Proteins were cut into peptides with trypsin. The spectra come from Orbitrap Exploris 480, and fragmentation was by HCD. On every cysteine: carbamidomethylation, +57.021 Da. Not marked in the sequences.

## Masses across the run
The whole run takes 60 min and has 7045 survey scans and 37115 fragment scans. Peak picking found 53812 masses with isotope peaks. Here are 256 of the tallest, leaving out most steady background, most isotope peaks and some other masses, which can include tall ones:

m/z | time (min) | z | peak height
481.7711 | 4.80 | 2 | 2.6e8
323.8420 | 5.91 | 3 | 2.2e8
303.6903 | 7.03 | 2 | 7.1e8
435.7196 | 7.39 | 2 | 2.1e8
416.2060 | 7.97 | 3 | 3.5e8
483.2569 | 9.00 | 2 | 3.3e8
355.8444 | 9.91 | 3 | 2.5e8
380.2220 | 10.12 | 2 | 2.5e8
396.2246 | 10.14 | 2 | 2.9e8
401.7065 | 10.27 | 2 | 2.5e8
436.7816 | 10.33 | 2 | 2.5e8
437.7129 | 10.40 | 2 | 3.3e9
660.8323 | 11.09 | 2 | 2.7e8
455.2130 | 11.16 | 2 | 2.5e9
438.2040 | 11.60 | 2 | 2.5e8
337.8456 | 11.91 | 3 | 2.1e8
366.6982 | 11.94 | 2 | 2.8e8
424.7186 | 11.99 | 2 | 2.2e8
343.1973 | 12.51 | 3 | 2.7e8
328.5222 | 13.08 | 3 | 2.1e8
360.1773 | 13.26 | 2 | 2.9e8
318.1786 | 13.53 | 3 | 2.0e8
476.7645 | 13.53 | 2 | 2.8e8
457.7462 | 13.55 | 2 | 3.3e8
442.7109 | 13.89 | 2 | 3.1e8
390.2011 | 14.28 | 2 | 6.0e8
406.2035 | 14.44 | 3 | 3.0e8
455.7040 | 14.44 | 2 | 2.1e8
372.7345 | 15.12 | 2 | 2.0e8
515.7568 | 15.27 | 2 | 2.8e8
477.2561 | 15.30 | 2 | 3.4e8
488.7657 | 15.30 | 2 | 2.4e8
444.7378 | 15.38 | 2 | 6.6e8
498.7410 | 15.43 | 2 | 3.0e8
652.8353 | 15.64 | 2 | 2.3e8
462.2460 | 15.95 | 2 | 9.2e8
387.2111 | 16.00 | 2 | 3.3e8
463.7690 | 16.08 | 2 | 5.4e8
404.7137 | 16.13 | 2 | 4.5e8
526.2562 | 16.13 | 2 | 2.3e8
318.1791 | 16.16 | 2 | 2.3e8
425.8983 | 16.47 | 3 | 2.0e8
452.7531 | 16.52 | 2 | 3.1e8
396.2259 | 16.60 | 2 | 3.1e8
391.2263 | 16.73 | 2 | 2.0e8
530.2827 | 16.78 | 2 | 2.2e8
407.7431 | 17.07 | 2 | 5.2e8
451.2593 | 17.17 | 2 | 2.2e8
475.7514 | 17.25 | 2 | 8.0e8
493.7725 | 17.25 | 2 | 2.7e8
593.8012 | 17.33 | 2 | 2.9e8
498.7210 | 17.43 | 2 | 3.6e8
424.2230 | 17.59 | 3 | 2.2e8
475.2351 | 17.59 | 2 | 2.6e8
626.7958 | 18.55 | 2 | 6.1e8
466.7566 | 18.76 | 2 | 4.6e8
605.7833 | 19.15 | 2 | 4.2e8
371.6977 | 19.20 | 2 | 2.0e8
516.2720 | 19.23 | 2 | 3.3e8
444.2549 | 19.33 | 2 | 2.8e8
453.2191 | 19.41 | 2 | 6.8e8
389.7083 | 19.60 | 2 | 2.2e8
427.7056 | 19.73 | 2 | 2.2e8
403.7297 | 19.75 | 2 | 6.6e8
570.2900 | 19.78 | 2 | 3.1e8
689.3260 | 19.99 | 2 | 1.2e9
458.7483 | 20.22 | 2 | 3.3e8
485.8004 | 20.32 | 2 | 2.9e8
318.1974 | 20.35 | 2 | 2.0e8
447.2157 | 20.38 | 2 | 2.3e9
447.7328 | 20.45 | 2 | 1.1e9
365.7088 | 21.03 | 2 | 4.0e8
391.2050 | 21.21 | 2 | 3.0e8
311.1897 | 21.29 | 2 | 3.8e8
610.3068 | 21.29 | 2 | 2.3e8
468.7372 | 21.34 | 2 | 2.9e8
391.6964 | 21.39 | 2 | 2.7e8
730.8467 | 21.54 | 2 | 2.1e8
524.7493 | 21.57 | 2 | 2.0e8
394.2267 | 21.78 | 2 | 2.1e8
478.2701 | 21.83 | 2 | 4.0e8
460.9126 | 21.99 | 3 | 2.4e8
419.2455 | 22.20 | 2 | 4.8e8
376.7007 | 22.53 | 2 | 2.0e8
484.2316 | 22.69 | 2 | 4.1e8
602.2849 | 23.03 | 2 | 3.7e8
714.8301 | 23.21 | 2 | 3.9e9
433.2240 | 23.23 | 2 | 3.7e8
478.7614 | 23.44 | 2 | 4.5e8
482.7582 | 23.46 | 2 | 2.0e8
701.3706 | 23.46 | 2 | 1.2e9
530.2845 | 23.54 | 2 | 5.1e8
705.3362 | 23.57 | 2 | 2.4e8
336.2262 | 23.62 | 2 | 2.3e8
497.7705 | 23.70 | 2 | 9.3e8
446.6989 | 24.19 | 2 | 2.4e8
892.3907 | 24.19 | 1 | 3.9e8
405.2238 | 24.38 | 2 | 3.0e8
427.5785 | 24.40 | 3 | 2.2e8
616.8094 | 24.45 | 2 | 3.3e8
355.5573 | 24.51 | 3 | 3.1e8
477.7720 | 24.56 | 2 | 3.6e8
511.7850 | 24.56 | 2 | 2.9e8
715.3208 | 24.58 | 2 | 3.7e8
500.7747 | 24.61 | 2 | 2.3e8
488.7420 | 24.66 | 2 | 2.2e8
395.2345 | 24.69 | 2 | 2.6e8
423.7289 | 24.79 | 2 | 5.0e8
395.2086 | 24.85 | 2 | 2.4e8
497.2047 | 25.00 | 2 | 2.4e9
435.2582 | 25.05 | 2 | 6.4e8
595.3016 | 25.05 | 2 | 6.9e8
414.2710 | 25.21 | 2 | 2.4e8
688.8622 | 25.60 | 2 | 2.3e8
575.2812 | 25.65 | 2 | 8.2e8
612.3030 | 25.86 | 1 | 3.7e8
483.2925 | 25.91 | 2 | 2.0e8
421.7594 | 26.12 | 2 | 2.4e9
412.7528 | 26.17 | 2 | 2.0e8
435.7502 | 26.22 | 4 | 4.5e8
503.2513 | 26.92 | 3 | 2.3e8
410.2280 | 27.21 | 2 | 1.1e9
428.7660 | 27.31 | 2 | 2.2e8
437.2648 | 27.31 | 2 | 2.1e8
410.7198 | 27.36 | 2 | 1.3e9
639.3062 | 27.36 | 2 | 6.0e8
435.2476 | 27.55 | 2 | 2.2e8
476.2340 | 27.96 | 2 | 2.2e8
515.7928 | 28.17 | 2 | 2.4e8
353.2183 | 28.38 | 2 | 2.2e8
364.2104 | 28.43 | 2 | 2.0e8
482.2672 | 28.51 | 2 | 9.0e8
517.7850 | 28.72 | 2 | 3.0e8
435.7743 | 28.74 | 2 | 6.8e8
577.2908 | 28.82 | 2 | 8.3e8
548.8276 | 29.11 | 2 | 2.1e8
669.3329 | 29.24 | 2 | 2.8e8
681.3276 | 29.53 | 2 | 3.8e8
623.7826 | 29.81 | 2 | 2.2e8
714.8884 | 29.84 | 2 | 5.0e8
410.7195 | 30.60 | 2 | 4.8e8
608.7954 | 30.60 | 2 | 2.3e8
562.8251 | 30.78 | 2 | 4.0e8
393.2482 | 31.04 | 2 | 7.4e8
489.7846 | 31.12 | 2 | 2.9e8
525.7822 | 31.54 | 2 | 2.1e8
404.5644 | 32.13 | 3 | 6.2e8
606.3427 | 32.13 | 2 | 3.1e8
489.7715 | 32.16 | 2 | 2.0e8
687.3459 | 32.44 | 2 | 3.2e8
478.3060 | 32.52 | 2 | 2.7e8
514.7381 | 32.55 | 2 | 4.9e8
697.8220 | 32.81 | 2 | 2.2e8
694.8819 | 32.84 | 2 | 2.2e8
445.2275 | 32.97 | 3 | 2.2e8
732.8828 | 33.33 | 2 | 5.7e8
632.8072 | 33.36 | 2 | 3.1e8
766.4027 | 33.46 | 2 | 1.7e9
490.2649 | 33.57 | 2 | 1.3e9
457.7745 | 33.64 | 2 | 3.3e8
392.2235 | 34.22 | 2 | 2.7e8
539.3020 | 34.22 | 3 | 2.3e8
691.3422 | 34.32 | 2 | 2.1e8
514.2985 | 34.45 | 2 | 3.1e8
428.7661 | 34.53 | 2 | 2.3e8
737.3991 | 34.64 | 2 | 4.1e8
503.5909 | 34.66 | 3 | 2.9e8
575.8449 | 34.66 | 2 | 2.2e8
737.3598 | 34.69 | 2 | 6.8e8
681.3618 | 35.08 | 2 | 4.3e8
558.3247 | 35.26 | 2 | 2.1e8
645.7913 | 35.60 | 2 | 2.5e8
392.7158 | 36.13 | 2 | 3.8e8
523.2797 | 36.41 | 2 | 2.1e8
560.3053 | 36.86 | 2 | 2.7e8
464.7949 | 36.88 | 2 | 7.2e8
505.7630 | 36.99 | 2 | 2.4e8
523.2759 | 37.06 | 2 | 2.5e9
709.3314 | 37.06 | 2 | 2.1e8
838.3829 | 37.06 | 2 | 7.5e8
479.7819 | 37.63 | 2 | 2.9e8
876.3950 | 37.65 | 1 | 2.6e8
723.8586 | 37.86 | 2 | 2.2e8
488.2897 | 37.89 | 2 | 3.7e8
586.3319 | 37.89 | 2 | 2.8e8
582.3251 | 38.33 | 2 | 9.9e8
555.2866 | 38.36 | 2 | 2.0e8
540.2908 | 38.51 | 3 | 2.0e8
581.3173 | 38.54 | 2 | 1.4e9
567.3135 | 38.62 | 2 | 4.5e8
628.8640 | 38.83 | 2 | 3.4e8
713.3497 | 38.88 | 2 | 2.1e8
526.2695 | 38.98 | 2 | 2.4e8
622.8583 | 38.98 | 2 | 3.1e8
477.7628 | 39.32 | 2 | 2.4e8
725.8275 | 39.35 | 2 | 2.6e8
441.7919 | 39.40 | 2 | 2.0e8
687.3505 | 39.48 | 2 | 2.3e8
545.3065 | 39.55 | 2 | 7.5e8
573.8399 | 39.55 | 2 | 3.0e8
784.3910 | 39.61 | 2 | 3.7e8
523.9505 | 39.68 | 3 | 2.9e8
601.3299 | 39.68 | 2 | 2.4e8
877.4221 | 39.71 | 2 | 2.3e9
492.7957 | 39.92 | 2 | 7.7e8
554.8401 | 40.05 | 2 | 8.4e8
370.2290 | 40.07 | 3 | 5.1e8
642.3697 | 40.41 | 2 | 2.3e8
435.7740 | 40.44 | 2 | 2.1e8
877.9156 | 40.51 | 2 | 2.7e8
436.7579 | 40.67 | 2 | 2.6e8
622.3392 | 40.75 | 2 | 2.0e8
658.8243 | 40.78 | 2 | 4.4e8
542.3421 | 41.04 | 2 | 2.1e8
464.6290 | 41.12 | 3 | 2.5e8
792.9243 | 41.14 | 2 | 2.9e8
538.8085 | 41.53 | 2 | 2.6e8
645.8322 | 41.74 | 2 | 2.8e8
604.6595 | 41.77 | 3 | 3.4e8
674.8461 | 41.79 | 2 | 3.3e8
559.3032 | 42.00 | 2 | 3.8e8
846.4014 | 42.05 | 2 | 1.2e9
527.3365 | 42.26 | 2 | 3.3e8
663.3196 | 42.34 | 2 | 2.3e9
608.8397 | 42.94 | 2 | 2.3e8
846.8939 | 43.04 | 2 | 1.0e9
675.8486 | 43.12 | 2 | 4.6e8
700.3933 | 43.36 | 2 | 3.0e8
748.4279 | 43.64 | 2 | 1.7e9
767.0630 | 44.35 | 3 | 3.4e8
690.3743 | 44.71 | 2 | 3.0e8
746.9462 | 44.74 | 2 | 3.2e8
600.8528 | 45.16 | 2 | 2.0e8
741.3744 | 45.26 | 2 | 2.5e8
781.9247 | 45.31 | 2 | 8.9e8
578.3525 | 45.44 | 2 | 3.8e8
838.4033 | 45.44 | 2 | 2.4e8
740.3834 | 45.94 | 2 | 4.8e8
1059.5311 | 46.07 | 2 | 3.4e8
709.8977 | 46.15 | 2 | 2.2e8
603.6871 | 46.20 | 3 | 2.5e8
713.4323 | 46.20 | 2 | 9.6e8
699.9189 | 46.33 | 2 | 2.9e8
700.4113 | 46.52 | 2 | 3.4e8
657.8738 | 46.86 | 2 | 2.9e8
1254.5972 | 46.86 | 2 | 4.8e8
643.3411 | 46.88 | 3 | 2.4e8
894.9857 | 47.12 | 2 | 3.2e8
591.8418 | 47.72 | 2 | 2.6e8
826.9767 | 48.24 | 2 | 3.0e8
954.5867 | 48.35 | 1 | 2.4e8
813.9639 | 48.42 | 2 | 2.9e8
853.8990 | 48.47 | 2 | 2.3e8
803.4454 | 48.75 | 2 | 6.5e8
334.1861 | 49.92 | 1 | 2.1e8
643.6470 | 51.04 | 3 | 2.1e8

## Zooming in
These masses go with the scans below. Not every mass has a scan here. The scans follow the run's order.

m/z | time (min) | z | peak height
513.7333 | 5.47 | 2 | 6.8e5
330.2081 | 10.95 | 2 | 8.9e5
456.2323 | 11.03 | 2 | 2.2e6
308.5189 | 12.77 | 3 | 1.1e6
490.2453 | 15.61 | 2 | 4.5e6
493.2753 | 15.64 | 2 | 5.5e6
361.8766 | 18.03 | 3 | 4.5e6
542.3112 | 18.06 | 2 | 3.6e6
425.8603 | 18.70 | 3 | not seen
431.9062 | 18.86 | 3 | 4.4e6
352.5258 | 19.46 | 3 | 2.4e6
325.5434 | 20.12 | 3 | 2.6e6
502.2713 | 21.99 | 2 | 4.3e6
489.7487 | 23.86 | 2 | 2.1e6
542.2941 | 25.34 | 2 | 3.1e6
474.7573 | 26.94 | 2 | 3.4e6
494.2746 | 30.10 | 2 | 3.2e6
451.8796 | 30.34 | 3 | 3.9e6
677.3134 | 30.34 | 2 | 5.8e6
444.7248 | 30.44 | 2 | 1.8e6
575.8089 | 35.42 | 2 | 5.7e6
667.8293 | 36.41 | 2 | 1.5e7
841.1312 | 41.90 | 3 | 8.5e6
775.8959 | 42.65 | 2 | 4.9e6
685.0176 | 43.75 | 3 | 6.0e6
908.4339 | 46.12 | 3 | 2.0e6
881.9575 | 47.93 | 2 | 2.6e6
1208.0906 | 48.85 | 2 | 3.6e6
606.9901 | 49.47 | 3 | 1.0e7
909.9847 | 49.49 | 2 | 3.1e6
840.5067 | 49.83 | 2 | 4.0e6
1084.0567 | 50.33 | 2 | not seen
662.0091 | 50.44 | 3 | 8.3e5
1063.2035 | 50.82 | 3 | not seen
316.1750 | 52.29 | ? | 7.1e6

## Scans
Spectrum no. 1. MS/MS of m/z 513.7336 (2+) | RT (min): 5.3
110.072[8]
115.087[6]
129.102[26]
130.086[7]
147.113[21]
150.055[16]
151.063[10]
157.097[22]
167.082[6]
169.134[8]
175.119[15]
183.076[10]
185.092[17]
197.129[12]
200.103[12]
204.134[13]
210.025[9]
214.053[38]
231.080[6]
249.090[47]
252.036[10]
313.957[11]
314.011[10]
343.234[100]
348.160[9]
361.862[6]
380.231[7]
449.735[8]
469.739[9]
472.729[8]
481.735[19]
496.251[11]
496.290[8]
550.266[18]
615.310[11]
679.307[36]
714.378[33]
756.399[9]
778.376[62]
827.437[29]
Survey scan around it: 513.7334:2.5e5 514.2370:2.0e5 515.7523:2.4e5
Top candidate: TM[+15.9949]VEAM[+15.9949]QGK (0.99)
Marked peaks: {"y_7+": 778.376, "b_2+": 249.090, "y_6+": 679.307, "y_7-CH4SO+": 714.378, "y_1-H2O+": 129.102, "y_1+": 147.113, "precursor-CH4SO++": 481.735, "y_5+": 550.266, "b_2-CH4SO+": 185.092, "y_2+": 204.134, "y_6-CH4SO+": 615.310, "b_3+": 348.160, "y_1-NH3+": 130.086, "b_2-H2O+": 231.080}

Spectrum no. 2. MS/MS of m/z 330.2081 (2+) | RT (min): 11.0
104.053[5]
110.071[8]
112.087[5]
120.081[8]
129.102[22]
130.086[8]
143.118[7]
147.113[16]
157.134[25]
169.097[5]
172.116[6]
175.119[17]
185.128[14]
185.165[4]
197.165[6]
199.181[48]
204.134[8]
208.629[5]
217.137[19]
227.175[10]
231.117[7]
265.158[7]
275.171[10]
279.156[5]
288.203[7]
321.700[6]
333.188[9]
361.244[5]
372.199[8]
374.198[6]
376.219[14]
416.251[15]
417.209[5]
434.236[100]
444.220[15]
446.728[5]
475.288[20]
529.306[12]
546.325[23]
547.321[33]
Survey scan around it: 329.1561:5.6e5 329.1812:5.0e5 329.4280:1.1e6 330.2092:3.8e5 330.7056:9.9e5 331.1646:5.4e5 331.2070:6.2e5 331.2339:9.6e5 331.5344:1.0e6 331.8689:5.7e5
Top candidate: LAVTAGK (0.98)
Marked peaks: {"a_2+": 157.134, "y_6+": 546.325, "y_1-H2O+": 129.102, "y_5+": 475.288, "y_1+": 147.113, "y_4+": 376.219, "b_2+": 185.128, "y_3+": 275.171, "y_2+": 204.134, "y_1-NH3+": 130.086}

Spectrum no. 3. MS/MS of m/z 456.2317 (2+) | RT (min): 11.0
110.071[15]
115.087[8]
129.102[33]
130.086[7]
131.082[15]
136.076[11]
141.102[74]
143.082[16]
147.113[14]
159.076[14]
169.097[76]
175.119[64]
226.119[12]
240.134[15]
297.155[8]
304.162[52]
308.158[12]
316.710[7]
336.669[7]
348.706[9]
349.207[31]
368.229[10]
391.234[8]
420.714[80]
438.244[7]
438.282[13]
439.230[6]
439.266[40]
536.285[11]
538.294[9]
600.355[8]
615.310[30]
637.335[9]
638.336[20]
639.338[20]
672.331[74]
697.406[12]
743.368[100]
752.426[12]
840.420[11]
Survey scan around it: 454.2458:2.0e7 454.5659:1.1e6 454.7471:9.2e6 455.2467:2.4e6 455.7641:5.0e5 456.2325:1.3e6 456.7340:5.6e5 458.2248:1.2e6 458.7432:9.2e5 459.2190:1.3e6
Top candidate: APAGPVN[+0.9840]ER (0.98)
Marked peaks: {"y_7+": 743.368, "y_8++": 420.714, "b_2+": 169.097, "y_6+": 672.331, "a_2+": 141.102, "y_1+": 175.119, "y_2+": 304.162, "y_5+": 615.310, "b_3+": 240.134, "int(PAG)": 226.119, "y_5++": 308.158, "y_8+": 840.420, "b_4+": 297.155, "y_6++": 336.669}

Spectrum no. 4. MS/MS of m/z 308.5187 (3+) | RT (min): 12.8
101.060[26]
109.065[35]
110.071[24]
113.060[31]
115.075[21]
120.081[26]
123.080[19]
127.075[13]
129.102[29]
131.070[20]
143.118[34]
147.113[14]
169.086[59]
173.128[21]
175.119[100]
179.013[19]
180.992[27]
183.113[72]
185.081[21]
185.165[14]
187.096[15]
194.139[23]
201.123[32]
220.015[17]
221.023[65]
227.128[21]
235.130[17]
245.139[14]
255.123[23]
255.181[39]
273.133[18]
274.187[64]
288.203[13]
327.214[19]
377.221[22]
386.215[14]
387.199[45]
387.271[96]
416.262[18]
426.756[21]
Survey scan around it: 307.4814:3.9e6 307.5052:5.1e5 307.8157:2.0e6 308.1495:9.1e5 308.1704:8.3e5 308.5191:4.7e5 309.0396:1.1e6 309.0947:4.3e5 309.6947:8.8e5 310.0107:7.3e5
Top candidate: AVRPLPDR (0.99)
Marked peaks: {"y_1+": 175.119, "y_3+": 387.199, "a_2+": 143.118, "y_6++": 377.221, "y_7++": 426.756, "b_3+": 327.214}

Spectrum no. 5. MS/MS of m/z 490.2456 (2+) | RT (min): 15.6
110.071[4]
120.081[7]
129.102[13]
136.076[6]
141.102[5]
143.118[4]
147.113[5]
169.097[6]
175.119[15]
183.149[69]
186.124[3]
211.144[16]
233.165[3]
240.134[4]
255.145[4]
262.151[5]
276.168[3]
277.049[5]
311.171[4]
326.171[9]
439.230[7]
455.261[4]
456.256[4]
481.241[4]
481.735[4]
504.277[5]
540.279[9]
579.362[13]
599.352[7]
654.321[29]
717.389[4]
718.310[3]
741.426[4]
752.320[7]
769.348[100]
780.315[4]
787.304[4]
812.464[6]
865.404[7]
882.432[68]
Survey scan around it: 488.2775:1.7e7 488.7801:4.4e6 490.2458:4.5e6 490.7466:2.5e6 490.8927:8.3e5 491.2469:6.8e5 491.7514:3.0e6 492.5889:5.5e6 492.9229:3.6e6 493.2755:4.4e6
Top candidate: PLDNTYTR (0.99)
Marked peaks: {"y_6+": 769.348, "a_2+": 183.149, "y_7+": 882.432, "y_5+": 654.321, "b_2+": 211.144, "y_1+": 175.119, "b_3+": 326.171, "y_4+": 540.279, "y_6-NH3+": 752.320, "y_7-NH3+": 865.404, "y_3+": 439.230, "Y immonium": 136.076, "precursor-H2O++": 481.241, "precursor-NH3++": 481.735, "y_2+": 276.168}

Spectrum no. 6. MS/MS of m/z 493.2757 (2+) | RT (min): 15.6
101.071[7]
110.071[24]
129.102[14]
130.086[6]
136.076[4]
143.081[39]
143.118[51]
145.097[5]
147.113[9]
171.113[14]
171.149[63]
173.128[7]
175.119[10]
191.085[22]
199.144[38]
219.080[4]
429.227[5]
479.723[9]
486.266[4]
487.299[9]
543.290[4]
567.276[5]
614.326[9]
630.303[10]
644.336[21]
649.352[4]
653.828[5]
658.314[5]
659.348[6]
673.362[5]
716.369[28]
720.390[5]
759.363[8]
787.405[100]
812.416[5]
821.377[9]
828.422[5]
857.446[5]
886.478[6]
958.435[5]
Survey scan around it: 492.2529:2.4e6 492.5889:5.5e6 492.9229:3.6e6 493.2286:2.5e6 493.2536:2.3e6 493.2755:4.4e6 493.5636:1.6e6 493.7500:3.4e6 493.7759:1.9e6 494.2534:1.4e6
Top candidate: VVAGGDQLAR (0.99)
Marked peaks: {"y_8+": 787.405, "a_2+": 171.149, "int(VA-CO)": 143.118, "b_2+": 199.144, "y_7+": 716.369, "int(VA)": 171.113, "y_1+": 175.119, "y_4+": 487.299, "Q immonium": 101.071, "y_9+": 886.478, "y_6+": 659.348}

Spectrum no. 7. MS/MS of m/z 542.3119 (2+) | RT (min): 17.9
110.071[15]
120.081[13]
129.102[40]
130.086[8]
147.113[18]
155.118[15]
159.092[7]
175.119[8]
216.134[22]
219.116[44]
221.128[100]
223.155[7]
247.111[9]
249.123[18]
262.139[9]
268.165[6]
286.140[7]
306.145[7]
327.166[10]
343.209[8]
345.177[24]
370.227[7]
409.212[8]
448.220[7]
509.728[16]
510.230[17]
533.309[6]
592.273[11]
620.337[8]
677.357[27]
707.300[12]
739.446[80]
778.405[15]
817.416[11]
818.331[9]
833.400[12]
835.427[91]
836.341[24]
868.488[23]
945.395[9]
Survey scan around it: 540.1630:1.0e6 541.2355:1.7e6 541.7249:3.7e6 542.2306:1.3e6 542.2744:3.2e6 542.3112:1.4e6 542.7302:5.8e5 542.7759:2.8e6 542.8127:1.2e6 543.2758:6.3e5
Top candidate: SKEPSVLPAR (0.90)
Marked peaks: {"y_7+": 739.446, "b_3+": 345.177, "y_8+": 868.488, "b_2+": 216.134, "b_3-H2O+": 327.166, "y_1+": 175.119, "y_3+": 343.209, "y_7++": 370.227, "precursor-H2O++": 533.309}
Likely co-fragmented peptide: M[+15.9949]VEDGSWDK, charge 2, m/z 541.73; its peaks: y_1+ 147.113, b_2+ 247.111, y_2+ 262.139, y_3+ 448.220, y_5+ 592.273, y_6+ 707.300, y_7+ 836.341

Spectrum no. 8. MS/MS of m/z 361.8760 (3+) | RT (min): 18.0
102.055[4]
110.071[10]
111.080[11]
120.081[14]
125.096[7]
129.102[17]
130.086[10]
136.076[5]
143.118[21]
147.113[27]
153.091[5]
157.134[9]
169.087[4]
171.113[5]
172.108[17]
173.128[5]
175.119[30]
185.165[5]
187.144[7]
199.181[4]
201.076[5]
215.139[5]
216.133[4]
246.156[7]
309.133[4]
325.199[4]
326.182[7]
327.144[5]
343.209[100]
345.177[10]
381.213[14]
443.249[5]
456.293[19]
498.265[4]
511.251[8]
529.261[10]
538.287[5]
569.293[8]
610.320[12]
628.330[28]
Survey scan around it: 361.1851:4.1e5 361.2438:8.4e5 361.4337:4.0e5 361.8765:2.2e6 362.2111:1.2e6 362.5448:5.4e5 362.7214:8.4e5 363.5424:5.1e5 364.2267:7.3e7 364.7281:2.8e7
Same neutral mass as scan 7, at another charge and at about the same time. Shared peaks include that scan's b_2+, b_3+, y_1+ and y_3+.
Top candidate: SKEPSVLPAR (0.99)
Marked peaks: {"y_3+": 343.209, "y_1+": 175.119, "b_6+": 628.330, "y_4+": 456.293, "y_3++": 172.108, "b_6-H2O+": 610.320, "b_3+": 345.177, "b_5+": 529.261, "b_5-H2O+": 511.251, "y_3-NH3+": 326.182, "y_2+": 246.156, "E immonium": 102.055, "y_3-H2O+": 325.199, "b_2+": 216.133}

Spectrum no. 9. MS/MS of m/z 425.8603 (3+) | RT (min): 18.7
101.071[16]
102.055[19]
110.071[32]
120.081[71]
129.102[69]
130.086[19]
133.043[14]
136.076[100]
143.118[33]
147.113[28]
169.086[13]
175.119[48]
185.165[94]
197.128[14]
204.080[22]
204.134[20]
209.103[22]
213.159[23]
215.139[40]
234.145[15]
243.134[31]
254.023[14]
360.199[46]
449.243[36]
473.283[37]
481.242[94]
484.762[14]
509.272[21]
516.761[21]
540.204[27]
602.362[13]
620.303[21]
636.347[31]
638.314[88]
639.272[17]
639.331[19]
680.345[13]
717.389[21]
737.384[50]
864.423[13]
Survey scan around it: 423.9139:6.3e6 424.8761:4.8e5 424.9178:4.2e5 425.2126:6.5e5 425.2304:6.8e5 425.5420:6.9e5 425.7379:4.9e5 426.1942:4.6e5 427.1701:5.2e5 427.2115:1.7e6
Top candidate: CAASEFYKDGK (0.50)
Marked peaks: {"Y immonium": 136.076, "F immonium": 120.081, "y_1-H2O+": 129.102, "y_1+": 147.113, "a_2+": 204.080, "y_2+": 204.134, "E immonium": 102.055, "y_1-NH3+": 130.086, "a_1+": 133.043}

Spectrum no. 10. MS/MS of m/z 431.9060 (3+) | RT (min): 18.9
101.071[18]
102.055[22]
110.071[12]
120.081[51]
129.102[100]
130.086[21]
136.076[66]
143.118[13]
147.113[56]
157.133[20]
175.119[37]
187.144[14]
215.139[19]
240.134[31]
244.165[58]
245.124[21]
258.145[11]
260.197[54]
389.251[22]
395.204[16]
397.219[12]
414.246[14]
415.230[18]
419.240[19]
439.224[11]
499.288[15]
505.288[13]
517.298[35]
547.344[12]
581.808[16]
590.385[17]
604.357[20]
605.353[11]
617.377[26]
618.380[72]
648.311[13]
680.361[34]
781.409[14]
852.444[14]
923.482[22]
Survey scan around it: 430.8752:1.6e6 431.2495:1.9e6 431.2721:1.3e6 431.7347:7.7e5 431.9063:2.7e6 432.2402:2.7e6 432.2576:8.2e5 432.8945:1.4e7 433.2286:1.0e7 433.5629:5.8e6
Top candidate: LEKAATYEQIK (0.99)
Marked peaks: {"y_1-H2O+": 129.102, "Y immonium": 136.076, "y_1+": 147.113, "y_2+": 260.197, "y_4+": 517.298, "y_5+": 680.361, "y_8+": 923.482, "E immonium": 102.055, "y_1-NH3+": 130.086, "a_2+": 215.139, "Q immonium": 101.071, "y_10-H2O++": 581.808, "y_4-H2O+": 499.288, "y_6+": 781.409, "y_7+": 852.444}

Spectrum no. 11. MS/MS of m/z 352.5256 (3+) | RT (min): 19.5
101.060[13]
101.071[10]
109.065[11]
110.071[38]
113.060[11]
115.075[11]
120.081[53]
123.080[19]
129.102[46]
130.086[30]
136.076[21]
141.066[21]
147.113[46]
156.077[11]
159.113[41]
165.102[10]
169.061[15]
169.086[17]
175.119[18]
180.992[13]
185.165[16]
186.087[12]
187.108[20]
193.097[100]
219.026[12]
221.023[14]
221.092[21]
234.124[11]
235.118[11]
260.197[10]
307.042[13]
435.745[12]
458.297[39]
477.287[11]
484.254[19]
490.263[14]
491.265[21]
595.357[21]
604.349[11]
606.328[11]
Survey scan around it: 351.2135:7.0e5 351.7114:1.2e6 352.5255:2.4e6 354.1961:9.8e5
Top candidate: ANFQHPTLK (0.99)
Marked peaks: {"F immonium": 120.081, "y_1+": 147.113, "y_1-H2O+": 129.102, "y_4+": 458.297, "H immonium": 110.071, "y_1-NH3+": 130.086, "y_5+": 595.357, "y_8-NH3++": 484.254, "b_2-NH3+": 169.061, "b_2+": 186.087, "y_7++": 435.745, "y_2+": 260.197, "Q immonium": 101.071}

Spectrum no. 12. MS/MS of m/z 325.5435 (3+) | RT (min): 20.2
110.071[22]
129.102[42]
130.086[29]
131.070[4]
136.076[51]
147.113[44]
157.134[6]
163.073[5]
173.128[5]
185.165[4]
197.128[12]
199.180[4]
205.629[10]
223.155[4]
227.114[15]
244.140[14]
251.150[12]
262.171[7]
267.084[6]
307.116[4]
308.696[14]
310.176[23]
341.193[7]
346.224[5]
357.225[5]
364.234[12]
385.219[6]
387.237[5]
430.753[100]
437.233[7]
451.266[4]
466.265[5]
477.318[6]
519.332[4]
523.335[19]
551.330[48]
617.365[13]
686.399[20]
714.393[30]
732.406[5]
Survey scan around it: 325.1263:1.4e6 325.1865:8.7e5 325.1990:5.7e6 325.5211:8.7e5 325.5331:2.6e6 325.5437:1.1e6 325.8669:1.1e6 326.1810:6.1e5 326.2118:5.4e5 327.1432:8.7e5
Top candidate: HLIILHTK (0.99)
Marked peaks: {"y_1+": 147.113, "y_1-H2O+": 129.102, "y_1-NH3+": 130.086, "H immonium": 110.071, "b_3+": 364.234, "b_2+": 251.150, "b_4+": 477.318, "y_3+": 385.219, "b_3-H2O+": 346.224, "a_2+": 223.155}

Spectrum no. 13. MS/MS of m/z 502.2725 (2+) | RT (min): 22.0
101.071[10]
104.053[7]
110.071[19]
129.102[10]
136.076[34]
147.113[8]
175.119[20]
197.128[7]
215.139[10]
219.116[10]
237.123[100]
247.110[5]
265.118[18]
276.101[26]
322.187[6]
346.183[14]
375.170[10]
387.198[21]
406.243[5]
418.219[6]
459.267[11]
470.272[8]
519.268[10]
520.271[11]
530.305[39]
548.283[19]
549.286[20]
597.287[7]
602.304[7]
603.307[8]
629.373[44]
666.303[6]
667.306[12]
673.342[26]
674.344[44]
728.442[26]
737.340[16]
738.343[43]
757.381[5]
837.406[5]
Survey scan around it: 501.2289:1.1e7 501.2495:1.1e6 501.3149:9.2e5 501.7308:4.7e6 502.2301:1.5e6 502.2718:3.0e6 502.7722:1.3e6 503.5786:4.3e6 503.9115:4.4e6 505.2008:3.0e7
Top candidate: GAM[+15.9949]VVALGNR (0.99)
Marked peaks: {"y_6+": 629.373, "y_5+": 530.305, "b_3+": 276.101, "y_7+": 728.442, "y_1+": 175.119, "y_3+": 346.183, "y_4+": 459.267, "b_4+": 375.170, "a_2+": 101.071, "precursor-CH4SO++": 470.272, "M immonium": 104.053}

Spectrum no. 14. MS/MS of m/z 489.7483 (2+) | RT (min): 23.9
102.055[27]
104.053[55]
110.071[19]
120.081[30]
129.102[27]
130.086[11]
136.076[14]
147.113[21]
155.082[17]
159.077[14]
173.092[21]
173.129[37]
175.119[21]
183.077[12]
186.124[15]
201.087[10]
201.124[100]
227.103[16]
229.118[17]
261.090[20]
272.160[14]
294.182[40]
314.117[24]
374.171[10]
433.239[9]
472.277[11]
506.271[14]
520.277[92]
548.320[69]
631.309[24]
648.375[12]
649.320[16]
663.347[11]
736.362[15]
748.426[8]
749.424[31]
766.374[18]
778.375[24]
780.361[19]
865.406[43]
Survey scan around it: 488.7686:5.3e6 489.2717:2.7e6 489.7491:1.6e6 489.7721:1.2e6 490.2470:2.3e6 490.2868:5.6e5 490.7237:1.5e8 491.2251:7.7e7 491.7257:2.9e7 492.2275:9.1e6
Top candidate: LSDDPIYR (0.99)
Marked peaks: {"b_2+": 201.124, "y_4+": 548.320, "y_7+": 865.406, "a_2+": 173.129, "y_6+": 778.375, "y_1+": 175.119, "Y immonium": 136.076, "y_5+": 663.347}

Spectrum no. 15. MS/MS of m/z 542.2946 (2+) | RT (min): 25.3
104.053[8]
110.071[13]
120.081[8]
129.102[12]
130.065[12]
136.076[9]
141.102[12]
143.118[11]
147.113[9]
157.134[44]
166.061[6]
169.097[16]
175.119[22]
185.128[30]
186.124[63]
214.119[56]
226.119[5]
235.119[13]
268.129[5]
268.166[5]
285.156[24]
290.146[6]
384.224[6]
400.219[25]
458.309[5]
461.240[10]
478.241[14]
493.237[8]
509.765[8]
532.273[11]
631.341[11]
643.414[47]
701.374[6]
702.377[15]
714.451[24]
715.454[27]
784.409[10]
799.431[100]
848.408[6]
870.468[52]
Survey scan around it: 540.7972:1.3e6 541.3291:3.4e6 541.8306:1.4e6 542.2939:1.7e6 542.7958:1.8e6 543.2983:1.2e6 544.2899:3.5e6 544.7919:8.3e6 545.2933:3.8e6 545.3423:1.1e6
Top candidate: NVAPAVIEDR (0.99)
Marked peaks: {"y_7+": 799.431, "a_2+": 186.124, "b_2+": 214.119, "y_8+": 870.468, "y_7++": 400.219, "b_3+": 285.156, "y_1+": 175.119, "int(AP)": 169.097, "y_6+": 702.377, "int(AP-CO)": 141.102, "y_4+": 532.273, "y_5+": 631.341, "y_2+": 290.146, "b_3-NH3+": 268.129, "int(VAP)": 268.166}

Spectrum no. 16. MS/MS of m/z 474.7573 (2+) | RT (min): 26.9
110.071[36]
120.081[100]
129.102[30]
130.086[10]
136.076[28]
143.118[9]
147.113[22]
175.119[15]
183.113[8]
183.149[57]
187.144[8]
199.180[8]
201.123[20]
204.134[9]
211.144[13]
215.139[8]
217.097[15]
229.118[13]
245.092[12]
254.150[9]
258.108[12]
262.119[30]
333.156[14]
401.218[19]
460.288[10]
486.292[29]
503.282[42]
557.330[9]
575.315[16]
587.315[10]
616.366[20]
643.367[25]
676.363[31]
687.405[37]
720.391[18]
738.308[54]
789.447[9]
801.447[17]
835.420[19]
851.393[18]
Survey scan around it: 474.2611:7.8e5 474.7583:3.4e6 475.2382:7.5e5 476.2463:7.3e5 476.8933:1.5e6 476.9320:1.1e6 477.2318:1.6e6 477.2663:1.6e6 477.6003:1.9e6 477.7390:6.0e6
Top candidate: FNAIGEAVK (0.80)
Marked peaks: {"F immonium": 120.081, "y_5+": 503.282, "y_7+": 687.405, "y_1-H2O+": 129.102, "b_2+": 262.119, "y_1+": 147.113, "y_6+": 616.366, "y_8+": 801.447, "b_3+": 333.156, "b_2-NH3+": 245.092, "int(GEA)": 258.108, "y_1-NH3+": 130.086}

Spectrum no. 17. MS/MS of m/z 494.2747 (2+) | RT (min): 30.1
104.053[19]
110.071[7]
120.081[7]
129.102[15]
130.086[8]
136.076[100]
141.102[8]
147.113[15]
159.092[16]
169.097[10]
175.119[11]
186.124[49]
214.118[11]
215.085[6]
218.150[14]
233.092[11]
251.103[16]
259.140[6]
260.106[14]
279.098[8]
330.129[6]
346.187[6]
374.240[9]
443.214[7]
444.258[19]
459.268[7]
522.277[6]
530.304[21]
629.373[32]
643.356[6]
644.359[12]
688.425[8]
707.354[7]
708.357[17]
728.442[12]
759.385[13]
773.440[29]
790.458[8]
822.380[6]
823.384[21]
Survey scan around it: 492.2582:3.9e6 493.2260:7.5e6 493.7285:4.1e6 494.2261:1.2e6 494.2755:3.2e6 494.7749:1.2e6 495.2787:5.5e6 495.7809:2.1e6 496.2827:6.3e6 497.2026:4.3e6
Against scan 13, the neutral mass is about 16.00 Da lighter. The peaks in common include that scan's y_1+, y_3+, y_4+, y_5+, y_6+ and y_7+. Moved by the same mass: scan 13's b_3+ to 260.106.
Top candidate: GAMVVALGNR (0.99)
Marked peaks: {"y_6+": 629.373, "y_5+": 530.304, "M immonium": 104.053, "b_3+": 260.106, "y_7+": 728.442, "y_1+": 175.119, "y_4+": 459.268, "y_3+": 346.187}

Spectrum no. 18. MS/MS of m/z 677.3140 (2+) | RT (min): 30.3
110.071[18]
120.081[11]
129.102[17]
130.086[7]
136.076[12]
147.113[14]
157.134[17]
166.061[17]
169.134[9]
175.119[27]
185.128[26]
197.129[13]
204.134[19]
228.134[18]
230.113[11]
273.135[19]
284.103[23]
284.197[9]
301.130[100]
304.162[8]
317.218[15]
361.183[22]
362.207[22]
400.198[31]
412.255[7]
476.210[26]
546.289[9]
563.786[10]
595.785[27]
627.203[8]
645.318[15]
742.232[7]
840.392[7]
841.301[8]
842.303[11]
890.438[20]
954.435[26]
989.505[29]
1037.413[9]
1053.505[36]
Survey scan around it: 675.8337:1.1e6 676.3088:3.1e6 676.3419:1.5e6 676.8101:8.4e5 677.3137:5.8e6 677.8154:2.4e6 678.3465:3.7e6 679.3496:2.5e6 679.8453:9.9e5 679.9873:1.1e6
Top candidate: YHVNFM[+15.9949]GGDLGK (0.99)
Marked peaks: {"b_2+": 301.130, "y_10+": 1053.505, "b_3+": 400.198, "y_10-CH4SO+": 989.505, "y_11++": 595.785, "y_9+": 954.435, "y_9-CH4SO+": 890.438, "y_2+": 204.134, "a_2+": 273.135, "H immonium": 110.071, "y_1-H2O+": 129.102, "y_3+": 317.218, "precursor-CH4SO++": 645.318, "y_1+": 147.113, "Y immonium": 136.076, "F immonium": 120.081, "y_11-CH4SO++": 563.786, "y_6+": 546.289, "b_9+": 1037.413, "y_8+": 840.392, "y_1-NH3+": 130.086}

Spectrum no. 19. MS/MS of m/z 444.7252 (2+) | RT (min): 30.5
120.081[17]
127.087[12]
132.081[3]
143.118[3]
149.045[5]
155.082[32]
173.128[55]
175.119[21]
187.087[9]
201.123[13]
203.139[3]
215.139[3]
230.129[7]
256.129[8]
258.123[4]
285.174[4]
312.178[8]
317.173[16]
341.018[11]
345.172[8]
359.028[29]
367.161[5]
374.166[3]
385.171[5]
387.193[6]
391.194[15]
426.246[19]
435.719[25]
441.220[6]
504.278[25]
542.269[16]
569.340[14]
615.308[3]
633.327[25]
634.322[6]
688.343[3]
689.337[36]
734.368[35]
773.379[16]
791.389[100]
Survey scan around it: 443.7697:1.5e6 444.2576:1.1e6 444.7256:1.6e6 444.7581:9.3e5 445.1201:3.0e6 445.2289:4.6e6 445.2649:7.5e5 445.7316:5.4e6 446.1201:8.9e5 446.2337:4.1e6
Top candidate: PGTELSER (0.99)
Marked peaks: {"y_7+": 791.389, "int(LS-CO)": 173.128, "y_6+": 734.368, "b_2+": 155.082, "y_4+": 504.278, "precursor-H2O++": 435.719, "y_1+": 175.119, "y_7-H2O+": 773.379, "y_3+": 391.194, "int(LS)": 201.123, "a_2+": 127.087, "b_3+": 256.129, "y_7-H2O++": 387.193, "b_4-H2O+": 367.161, "b_4+": 385.171, "y_5-H2O+": 615.308, "y_3-NH3+": 374.166}

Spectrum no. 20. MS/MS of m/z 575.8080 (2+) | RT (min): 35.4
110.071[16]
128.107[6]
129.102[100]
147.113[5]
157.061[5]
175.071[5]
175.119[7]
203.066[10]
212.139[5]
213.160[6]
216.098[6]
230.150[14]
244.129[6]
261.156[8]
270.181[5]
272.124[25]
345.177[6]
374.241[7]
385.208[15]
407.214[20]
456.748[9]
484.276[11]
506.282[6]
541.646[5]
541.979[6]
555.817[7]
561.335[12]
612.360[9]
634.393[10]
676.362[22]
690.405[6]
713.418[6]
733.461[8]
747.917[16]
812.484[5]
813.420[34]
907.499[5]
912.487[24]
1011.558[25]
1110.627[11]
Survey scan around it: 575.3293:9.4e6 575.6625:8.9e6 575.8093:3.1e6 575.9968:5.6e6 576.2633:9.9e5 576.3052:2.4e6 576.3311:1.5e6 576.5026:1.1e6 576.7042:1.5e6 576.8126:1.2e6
Top candidate: SDSQVFILNK (0.90)
Marked peaks: {"y_1-H2O+": 129.102, "y_5+": 634.393, "b_2+": 203.066, "y_2+": 261.156, "y_6+": 733.461, "y_3+": 374.241, "y_2-NH3+": 244.129, "a_2+": 175.071, "y_1+": 147.113}
Likely co-fragmented peptide: TKDGVLVVVHDTTLAR, charge 3, m/z 575.33; its peaks: y_1+ 175.119, b_2+ 230.150, b_3+ 345.177, y_5+ 561.335, y_6+ 676.362, b_7+ 713.418, b_8+ 812.484, y_7+ 813.420, y_8+ 912.487, y_9+ 1011.558, y_10+ 1110.627

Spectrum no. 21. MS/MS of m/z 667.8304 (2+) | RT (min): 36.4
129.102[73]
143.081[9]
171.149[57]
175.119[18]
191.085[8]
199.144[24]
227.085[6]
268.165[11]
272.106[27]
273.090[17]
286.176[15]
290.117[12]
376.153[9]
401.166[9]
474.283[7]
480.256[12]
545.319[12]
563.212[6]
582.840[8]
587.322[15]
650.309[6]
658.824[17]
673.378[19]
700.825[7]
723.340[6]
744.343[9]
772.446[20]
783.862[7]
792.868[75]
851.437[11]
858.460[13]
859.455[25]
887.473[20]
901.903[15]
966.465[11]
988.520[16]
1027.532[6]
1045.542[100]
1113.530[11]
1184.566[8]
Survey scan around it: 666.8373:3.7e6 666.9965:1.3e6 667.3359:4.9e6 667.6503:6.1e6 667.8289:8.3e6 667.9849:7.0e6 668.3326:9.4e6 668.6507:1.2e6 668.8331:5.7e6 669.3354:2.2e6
Top candidate: unknown

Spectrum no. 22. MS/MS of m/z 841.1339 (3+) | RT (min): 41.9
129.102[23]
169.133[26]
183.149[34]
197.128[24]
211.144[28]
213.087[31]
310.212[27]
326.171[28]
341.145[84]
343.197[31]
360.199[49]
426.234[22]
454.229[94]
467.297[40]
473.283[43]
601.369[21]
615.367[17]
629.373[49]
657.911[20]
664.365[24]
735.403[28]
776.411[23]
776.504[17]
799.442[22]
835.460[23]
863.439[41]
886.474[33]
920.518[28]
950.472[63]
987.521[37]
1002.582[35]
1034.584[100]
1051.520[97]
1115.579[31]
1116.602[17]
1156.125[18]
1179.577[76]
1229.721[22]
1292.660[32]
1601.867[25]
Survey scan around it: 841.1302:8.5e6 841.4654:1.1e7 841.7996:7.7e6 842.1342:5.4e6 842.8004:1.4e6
Top candidate: LPDQPLAGKPVLIQTSSM[+15.9949]GVIGGAR (0.99)
Marked peaks: {"y_21++": 1034.584, "y_11+": 1051.520, "b_4+": 454.229, "int(PDQ)": 341.145, "y_12+": 1179.577, "y_10+": 950.472, "y_7+": 629.373, "y_4+": 360.199, "y_5+": 473.283, "y_9+": 863.439, "int(PLAGK)": 467.297, "y_11-CH4SO+": 987.521, "y_21-CH4SO++": 1002.582, "a_2+": 183.149, "y_10-CH4SO+": 886.474, "y_13+": 1292.660, "int(PD)": 213.087, "int(IQT)": 343.197, "y_12-CH4SO+": 1115.579, "b_7+": 735.403, "b_2+": 211.144, "b_9+": 920.518, "b_3+": 326.171, "int(PVL)": 310.212, "int(PV-CO)": 169.133, "y_16+": 1601.867, "int(PV)": 197.128, "b_6+": 664.365, "y_8+": 776.411, "precursor-NH3+++": 835.460, "y_9-CH4SO+": 799.442, "a_4+": 426.234, "b_12+": 1229.721, "y_23++": 1156.125, "b_12++": 615.367}

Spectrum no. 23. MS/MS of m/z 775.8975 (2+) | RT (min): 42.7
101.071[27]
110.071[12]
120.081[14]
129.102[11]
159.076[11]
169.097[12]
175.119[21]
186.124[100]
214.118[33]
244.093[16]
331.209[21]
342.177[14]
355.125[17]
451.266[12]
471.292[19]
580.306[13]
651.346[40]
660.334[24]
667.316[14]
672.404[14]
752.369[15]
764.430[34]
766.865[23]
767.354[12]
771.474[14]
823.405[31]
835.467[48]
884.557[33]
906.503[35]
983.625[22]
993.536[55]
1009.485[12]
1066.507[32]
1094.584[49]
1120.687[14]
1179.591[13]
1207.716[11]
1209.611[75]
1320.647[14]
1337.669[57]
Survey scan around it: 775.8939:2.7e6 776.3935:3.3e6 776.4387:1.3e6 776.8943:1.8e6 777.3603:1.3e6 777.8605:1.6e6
Top candidate: NVQDTSAALAELYR (0.99)
Marked peaks: {"a_2+": 186.124, "y_11+": 1209.611, "y_12+": 1337.669, "y_9+": 993.536, "y_10+": 1094.584, "y_7+": 835.467, "y_5+": 651.346, "y_8+": 906.503, "y_6+": 764.430, "b_2+": 214.118, "Q immonium": 101.071, "y_12-H2O++": 660.334, "y_1+": 175.119, "int(QD)": 244.093, "b_3+": 342.177, "y_12-NH3+": 1320.647, "y_4+": 580.306, "y_3+": 451.266, "int(SA)": 159.076}

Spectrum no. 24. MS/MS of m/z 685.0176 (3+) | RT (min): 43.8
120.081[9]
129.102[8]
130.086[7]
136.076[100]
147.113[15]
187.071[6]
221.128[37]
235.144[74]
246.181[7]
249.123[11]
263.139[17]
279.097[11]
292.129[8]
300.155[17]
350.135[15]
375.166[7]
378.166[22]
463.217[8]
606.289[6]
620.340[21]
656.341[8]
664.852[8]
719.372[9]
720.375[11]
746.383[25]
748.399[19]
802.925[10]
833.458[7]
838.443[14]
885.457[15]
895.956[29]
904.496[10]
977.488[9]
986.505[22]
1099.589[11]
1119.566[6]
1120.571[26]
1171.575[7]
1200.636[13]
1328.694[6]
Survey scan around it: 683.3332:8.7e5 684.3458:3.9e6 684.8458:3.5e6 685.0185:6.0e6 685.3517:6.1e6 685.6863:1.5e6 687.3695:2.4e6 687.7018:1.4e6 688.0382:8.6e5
Top candidate: VYDALYQTITHGAPNYVK (0.99)
Marked peaks: {"Y immonium": 136.076, "a_2+": 235.144, "y_16++": 895.956, "y_13++": 746.383, "b_3+": 378.166, "y_9+": 986.505, "y_5+": 620.340, "y_7+": 748.399, "b_2+": 263.139, "int(DAL)": 300.155, "int(YDA)": 350.135, "y_1+": 147.113, "y_8+": 885.457, "y_15++": 838.443, "y_11+": 1200.636, "y_10+": 1099.589, "int(YD)": 279.097, "y_14++": 802.925, "y_17++": 977.488, "int(YDAL)": 463.217, "y_12-NH3++": 656.341, "int(YQ)": 292.129, "y_12++": 664.852, "y_1-H2O+": 129.102, "int(PNY)": 375.166, "y_2+": 246.181, "y_1-NH3+": 130.086, "int(DA)": 187.071, "y_12+": 1328.694}

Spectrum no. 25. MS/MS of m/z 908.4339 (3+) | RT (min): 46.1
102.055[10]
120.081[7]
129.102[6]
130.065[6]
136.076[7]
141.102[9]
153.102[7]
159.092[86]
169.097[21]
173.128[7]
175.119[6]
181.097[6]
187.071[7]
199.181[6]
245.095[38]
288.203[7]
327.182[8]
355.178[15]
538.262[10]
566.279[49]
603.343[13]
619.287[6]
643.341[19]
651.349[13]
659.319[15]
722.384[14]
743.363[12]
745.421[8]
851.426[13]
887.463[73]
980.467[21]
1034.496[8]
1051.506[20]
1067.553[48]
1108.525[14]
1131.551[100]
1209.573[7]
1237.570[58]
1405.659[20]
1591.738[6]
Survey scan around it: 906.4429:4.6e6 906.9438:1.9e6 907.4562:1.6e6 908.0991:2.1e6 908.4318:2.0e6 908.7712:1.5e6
Top candidate: TAVHELAEEAGEPAWPM[+15.9949]PFPEELR isolated at M+1 (0.99)
Marked peaks: {"y_9+": 1131.551, "W immonium": 159.092, "y_7+": 887.463, "b_12+": 1237.570, "y_9++": 566.279, "y_9-CH4SO+": 1067.553, "int(PM[+15.9949])": 245.095, "b_9+": 980.467, "int(PA)": 169.097, "b_14+": 1405.659, "b_10+": 1051.506, "y_5+": 643.341, "int(PAW)": 355.178, "y_10++": 659.319, "b_7+": 722.384, "b_11+": 1108.525, "b_8+": 851.426, "b_6+": 651.349, "y_12++": 743.363, "b_5+": 538.262, "E immonium": 102.055, "int(PA-CO)": 141.102, "y_8+": 1034.496, "int(GE)": 187.071, "F immonium": 120.081, "y_2+": 288.203, "a_12+": 1209.573, "b_15+": 1591.738, "y_1+": 175.119, "b_12++": 619.287}

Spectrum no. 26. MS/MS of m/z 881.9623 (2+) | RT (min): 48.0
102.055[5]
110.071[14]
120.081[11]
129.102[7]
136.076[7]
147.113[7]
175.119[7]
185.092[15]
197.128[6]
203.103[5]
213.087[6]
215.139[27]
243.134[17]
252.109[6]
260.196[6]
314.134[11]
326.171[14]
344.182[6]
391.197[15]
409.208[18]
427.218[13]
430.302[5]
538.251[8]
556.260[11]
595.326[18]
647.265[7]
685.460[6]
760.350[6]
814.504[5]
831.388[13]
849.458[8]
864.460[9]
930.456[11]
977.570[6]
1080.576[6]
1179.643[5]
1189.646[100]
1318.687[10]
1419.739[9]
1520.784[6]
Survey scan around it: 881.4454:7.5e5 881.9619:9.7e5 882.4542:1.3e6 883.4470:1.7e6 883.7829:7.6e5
Top candidate: EITTEPDYEAALAVLK (0.99)
Marked peaks: {"y_11+": 1189.646, "a_2+": 215.139, "y_11++": 595.326, "b_2+": 243.134, "int(PD-CO)": 185.092, "b_3-H2O+": 326.171, "b_4-H2O+": 427.218, "b_5-H2O+": 556.260, "y_12+": 1318.687, "y_13+": 1419.739, "y_1-H2O+": 129.102, "Y immonium": 136.076, "y_1+": 147.113, "int(PDYEAA)": 647.265, "int(PD)": 213.087, "b_3+": 344.182, "y_9+": 977.570, "y_14+": 1520.784, "y_7+": 685.460, "y_2+": 260.196, "y_4+": 430.302, "a_1+": 102.055, "y_8+": 814.504, "int(TT)": 203.103}

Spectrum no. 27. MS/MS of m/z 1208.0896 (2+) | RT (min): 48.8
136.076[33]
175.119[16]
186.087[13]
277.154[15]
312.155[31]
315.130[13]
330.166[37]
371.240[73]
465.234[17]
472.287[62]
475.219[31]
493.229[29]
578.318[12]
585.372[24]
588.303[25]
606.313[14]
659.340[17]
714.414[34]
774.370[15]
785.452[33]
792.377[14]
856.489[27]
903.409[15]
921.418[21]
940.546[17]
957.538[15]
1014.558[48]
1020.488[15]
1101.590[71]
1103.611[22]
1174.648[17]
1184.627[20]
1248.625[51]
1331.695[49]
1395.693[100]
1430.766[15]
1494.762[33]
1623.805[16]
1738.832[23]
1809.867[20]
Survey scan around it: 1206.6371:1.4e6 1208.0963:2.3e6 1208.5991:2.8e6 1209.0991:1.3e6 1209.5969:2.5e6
Top candidate: ESLYLADEVFM[+15.9949]SGTAAEITPVR (0.99)
Marked peaks: {"y_13+": 1395.693, "y_3+": 371.240, "y_11+": 1101.590, "y_4+": 472.287, "y_12+": 1248.625, "y_13-CH4SO+": 1331.695, "y_10+": 1014.558, "b_3+": 330.166, "y_6+": 714.414, "y_14+": 1494.762, "y_7+": 785.452, "Y immonium": 136.076, "b_3-H2O+": 312.155, "b_4-H2O+": 475.219, "b_4+": 493.229, "y_8+": 856.489, "b_5-H2O+": 588.303, "y_5+": 585.372, "y_16+": 1738.832, "b_8+": 921.418, "y_17+": 1809.867, "y_12-CH4SO+": 1184.627, "b_6-H2O+": 659.340, "a_4+": 465.234, "y_1+": 175.119, "y_15+": 1623.805, "b_8-H2O+": 903.409, "b_7-H2O+": 774.370, "b_9+": 1020.488, "y_14-CH4SO+": 1430.766, "y_9+": 957.538, "int(LY)": 277.154, "b_5+": 606.313, "b_7+": 792.377, "a_5+": 578.318}

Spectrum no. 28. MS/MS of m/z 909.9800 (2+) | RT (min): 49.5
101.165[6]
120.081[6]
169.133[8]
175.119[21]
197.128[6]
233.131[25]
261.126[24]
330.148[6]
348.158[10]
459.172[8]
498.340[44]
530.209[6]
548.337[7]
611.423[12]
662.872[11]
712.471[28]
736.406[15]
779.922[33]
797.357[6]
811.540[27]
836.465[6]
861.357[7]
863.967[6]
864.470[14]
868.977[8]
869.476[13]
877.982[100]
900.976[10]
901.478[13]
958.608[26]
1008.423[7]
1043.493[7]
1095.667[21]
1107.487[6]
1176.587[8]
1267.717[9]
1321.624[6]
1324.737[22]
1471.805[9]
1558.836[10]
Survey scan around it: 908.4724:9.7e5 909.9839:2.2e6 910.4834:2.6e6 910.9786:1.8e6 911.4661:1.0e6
Top candidate: M[+15.9949]LSFGGDHFVTLPLLR (0.99)
Marked peaks: {"precursor-CH4SO++": 877.982, "y_4+": 498.340, "y_14++": 779.922, "y_6+": 712.471, "y_7+": 811.540, "y_8+": 958.608, "a_2+": 233.131, "b_2+": 261.126, "y_12+": 1324.737, "y_9+": 1095.667, "y_1+": 175.119, "y_13++": 736.406, "precursor-H2O++ isotope": 901.478, "y_5+": 611.423, "y_12++": 662.872, "y_14+": 1558.836, "precursor-H2O++": 900.976, "b_3+": 348.158, "y_13+": 1471.805, "y_11+": 1267.717, "y_9++": 548.337, "b_9+": 1008.423, "b_10-CH4SO+": 1043.493, "b_8+": 861.357, "b_3-H2O+": 330.148, "b_8-CH4SO+": 797.357, "b_10+": 1107.487, "F immonium": 120.081, "b_2-CH4SO+": 197.128, "y_15++": 836.465, "b_12+": 1321.624}

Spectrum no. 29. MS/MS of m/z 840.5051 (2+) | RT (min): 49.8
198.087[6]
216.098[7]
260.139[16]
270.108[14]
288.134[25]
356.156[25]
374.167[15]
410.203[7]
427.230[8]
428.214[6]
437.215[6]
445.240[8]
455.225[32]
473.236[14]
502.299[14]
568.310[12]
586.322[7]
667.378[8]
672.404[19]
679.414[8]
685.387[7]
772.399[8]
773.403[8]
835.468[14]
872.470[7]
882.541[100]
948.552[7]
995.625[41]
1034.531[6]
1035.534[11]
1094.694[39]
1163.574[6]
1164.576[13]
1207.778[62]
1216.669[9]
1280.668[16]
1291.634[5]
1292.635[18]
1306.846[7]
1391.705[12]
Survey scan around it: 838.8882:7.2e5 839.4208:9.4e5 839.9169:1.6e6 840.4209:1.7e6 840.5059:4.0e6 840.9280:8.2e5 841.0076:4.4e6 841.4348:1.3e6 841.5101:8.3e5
Top candidate: GTNTVIVLPIGIGQLGK (0.90)
Marked peaks: {"y_9+": 882.541, "y_12+": 1207.778, "y_10+": 995.625, "y_11+": 1094.694, "b_5-H2O+": 455.225, "b_4-H2O+": 356.156, "y_7+": 672.404, "b_4+": 374.167, "y_5+": 502.299, "b_5+": 473.236, "b_6-H2O+": 568.310, "b_7-H2O+": 667.378, "a_5+": 445.240, "y_13+": 1306.846, "b_6+": 586.322, "int(TN)": 216.098, "b_7+": 685.387, "int(TN-H2O)": 198.087}

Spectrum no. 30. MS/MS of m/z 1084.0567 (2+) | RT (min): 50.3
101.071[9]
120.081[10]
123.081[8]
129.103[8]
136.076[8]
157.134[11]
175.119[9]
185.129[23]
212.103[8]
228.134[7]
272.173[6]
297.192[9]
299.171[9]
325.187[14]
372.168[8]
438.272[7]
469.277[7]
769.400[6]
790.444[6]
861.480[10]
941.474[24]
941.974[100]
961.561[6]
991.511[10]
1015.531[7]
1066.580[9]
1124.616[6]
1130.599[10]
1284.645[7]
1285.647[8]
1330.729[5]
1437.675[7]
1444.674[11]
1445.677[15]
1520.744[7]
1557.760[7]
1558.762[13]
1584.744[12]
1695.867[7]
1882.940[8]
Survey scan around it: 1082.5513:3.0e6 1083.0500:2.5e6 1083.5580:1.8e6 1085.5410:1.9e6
Top candidate: GLGAVAIFNLM[+15.9949]EDAATAEISR isolated at M+2 (0.30); alternatively GLGAVAIFN[+0.9840]LM[+15.9949]EDAATAEISR isolated at M+1 (0.20)
Deamidation and a 13C precursor both add about 1 Da.
Marked peaks (best match): {"F immonium": 120.081, "b_4+": 299.171, "y_1+": 175.119, "b_6+": 469.277, "b_3+": 228.134}

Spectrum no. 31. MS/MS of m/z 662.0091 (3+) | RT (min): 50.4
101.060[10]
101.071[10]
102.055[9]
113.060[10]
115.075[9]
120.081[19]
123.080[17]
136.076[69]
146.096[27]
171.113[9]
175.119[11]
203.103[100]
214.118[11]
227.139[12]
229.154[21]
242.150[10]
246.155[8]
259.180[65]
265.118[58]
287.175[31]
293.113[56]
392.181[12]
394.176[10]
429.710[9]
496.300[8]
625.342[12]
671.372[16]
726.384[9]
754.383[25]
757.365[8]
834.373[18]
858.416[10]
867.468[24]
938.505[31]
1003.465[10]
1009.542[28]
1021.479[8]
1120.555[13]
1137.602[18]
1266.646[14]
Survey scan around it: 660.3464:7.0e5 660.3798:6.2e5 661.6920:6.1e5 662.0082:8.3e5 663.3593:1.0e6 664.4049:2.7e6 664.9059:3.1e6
Top candidate: YEVAAALEQAALEELHAR (0.99)
Marked peaks: {"Y immonium": 136.076, "a_2+": 265.118, "b_2+": 293.113, "y_8+": 938.505, "y_9+": 1009.542, "y_6+": 754.383, "y_7+": 867.468, "y_10+": 1137.602, "y_11+": 1266.646, "b_3+": 392.181, "y_5+": 625.342, "y_1+": 175.119, "int(AAA)": 214.118, "int(VAA)": 242.150, "Q immonium": 101.071, "E immonium": 102.055, "int(VA)": 171.113, "y_2+": 246.155, "y_4+": 496.300}

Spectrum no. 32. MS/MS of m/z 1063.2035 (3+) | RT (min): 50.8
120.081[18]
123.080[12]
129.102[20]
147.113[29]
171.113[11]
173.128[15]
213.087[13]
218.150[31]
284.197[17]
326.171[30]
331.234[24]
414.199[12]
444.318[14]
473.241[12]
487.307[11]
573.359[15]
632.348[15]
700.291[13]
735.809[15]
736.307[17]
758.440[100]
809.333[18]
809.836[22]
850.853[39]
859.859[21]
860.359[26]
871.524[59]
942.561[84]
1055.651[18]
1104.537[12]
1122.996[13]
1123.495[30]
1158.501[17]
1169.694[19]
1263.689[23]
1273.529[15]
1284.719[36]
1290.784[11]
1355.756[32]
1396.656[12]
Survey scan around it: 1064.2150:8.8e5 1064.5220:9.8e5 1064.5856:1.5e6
Top candidate: N[+0.9840]PLFQSHM[+15.9949]WDGSAETLADNLAIGQELLAK isolated at M+1 (0.90)
Marked peaks: {"y_7+": 758.440, "y_9+": 942.561, "y_8+": 871.524, "b_15-H2O++": 850.853, "y_12+": 1284.719, "y_13+": 1355.756, "y_2+": 218.150, "b_20++ isotope": 1123.495, "b_3+": 326.171, "y_1+": 147.113, "b_15++ isotope": 860.359, "y_3+": 331.234, "b_14++ isotope": 809.836, "b_15++": 859.859, "y_1-H2O+": 129.102, "y_11+": 1169.694, "b_14++": 809.333, "F immonium": 120.081, "y_10+": 1055.651, "b_9+": 1158.501, "b_13-NH3++": 736.307, "y_5+": 573.359, "b_10+": 1273.529, "b_13-H2O++": 735.809, "y_4+": 444.318, "b_2+": 213.087, "b_20++": 1122.996, "b_12-H2O++": 700.291, "int(LADN)": 414.199, "b_4+": 473.241, "int(IG)": 171.113}

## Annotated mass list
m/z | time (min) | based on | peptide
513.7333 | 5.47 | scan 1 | TM[+15.9949]VEAM[+15.9949]QGK
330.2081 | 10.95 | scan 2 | LAVTAGK
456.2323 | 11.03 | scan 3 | APAGPVN[+0.9840]ER
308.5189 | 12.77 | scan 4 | AVRPLPDR
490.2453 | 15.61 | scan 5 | PLDNTYTR
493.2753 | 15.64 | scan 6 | VVAGGDQLAR
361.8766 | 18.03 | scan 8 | SKEPSVLPAR
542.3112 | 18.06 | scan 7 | SKEPSVLPAR
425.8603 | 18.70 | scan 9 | CAASEFYKDGK (only a guess)
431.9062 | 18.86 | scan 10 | LEKAATYEQIK
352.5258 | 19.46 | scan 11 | ANFQHPTLK
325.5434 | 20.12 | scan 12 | HLIILHTK
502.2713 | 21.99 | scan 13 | GAM[+15.9949]VVALGNR
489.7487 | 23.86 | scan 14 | LSDDPIYR
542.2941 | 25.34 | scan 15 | NVAPAVIEDR
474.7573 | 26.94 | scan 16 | FNAIGEAVK (uncertain)
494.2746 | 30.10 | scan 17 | GAMVVALGNR
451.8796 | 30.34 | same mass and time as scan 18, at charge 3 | YHVNFM[+15.9949]GGDLGK
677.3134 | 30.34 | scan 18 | YHVNFM[+15.9949]GGDLGK
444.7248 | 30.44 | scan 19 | PGTELSER
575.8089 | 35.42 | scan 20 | SDSQVFILNK
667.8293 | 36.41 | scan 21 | unknown
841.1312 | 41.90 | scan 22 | LPDQPLAGKPVLIQTSSM[+15.9949]GVIGGAR
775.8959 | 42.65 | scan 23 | NVQDTSAALAELYR
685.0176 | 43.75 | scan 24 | VYDALYQTITHGAPNYVK
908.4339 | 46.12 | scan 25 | TAVHELAEEAGEPAWPM[+15.9949]PFPEELR isolated at M+1
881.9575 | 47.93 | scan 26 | EITTEPDYEAALAVLK
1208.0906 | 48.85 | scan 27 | ESLYLADEVFM[+15.9949]SGTAAEITPVR
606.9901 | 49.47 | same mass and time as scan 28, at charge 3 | M[+15.9949]LSFGGDHFVTLPLLR
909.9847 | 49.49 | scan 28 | M[+15.9949]LSFGGDHFVTLPLLR
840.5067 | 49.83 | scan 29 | GTNTVIVLPIGIGQLGK
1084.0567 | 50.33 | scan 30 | GLGAVAIFNLM[+15.9949]EDAATAEISR isolated at M+2 (only a guess)
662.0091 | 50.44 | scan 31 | YEVAAALEQAALEELHAR
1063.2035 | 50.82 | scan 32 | N[+0.9840]PLFQSHM[+15.9949]WDGSAETLADNLAIGQELLAK isolated at M+1
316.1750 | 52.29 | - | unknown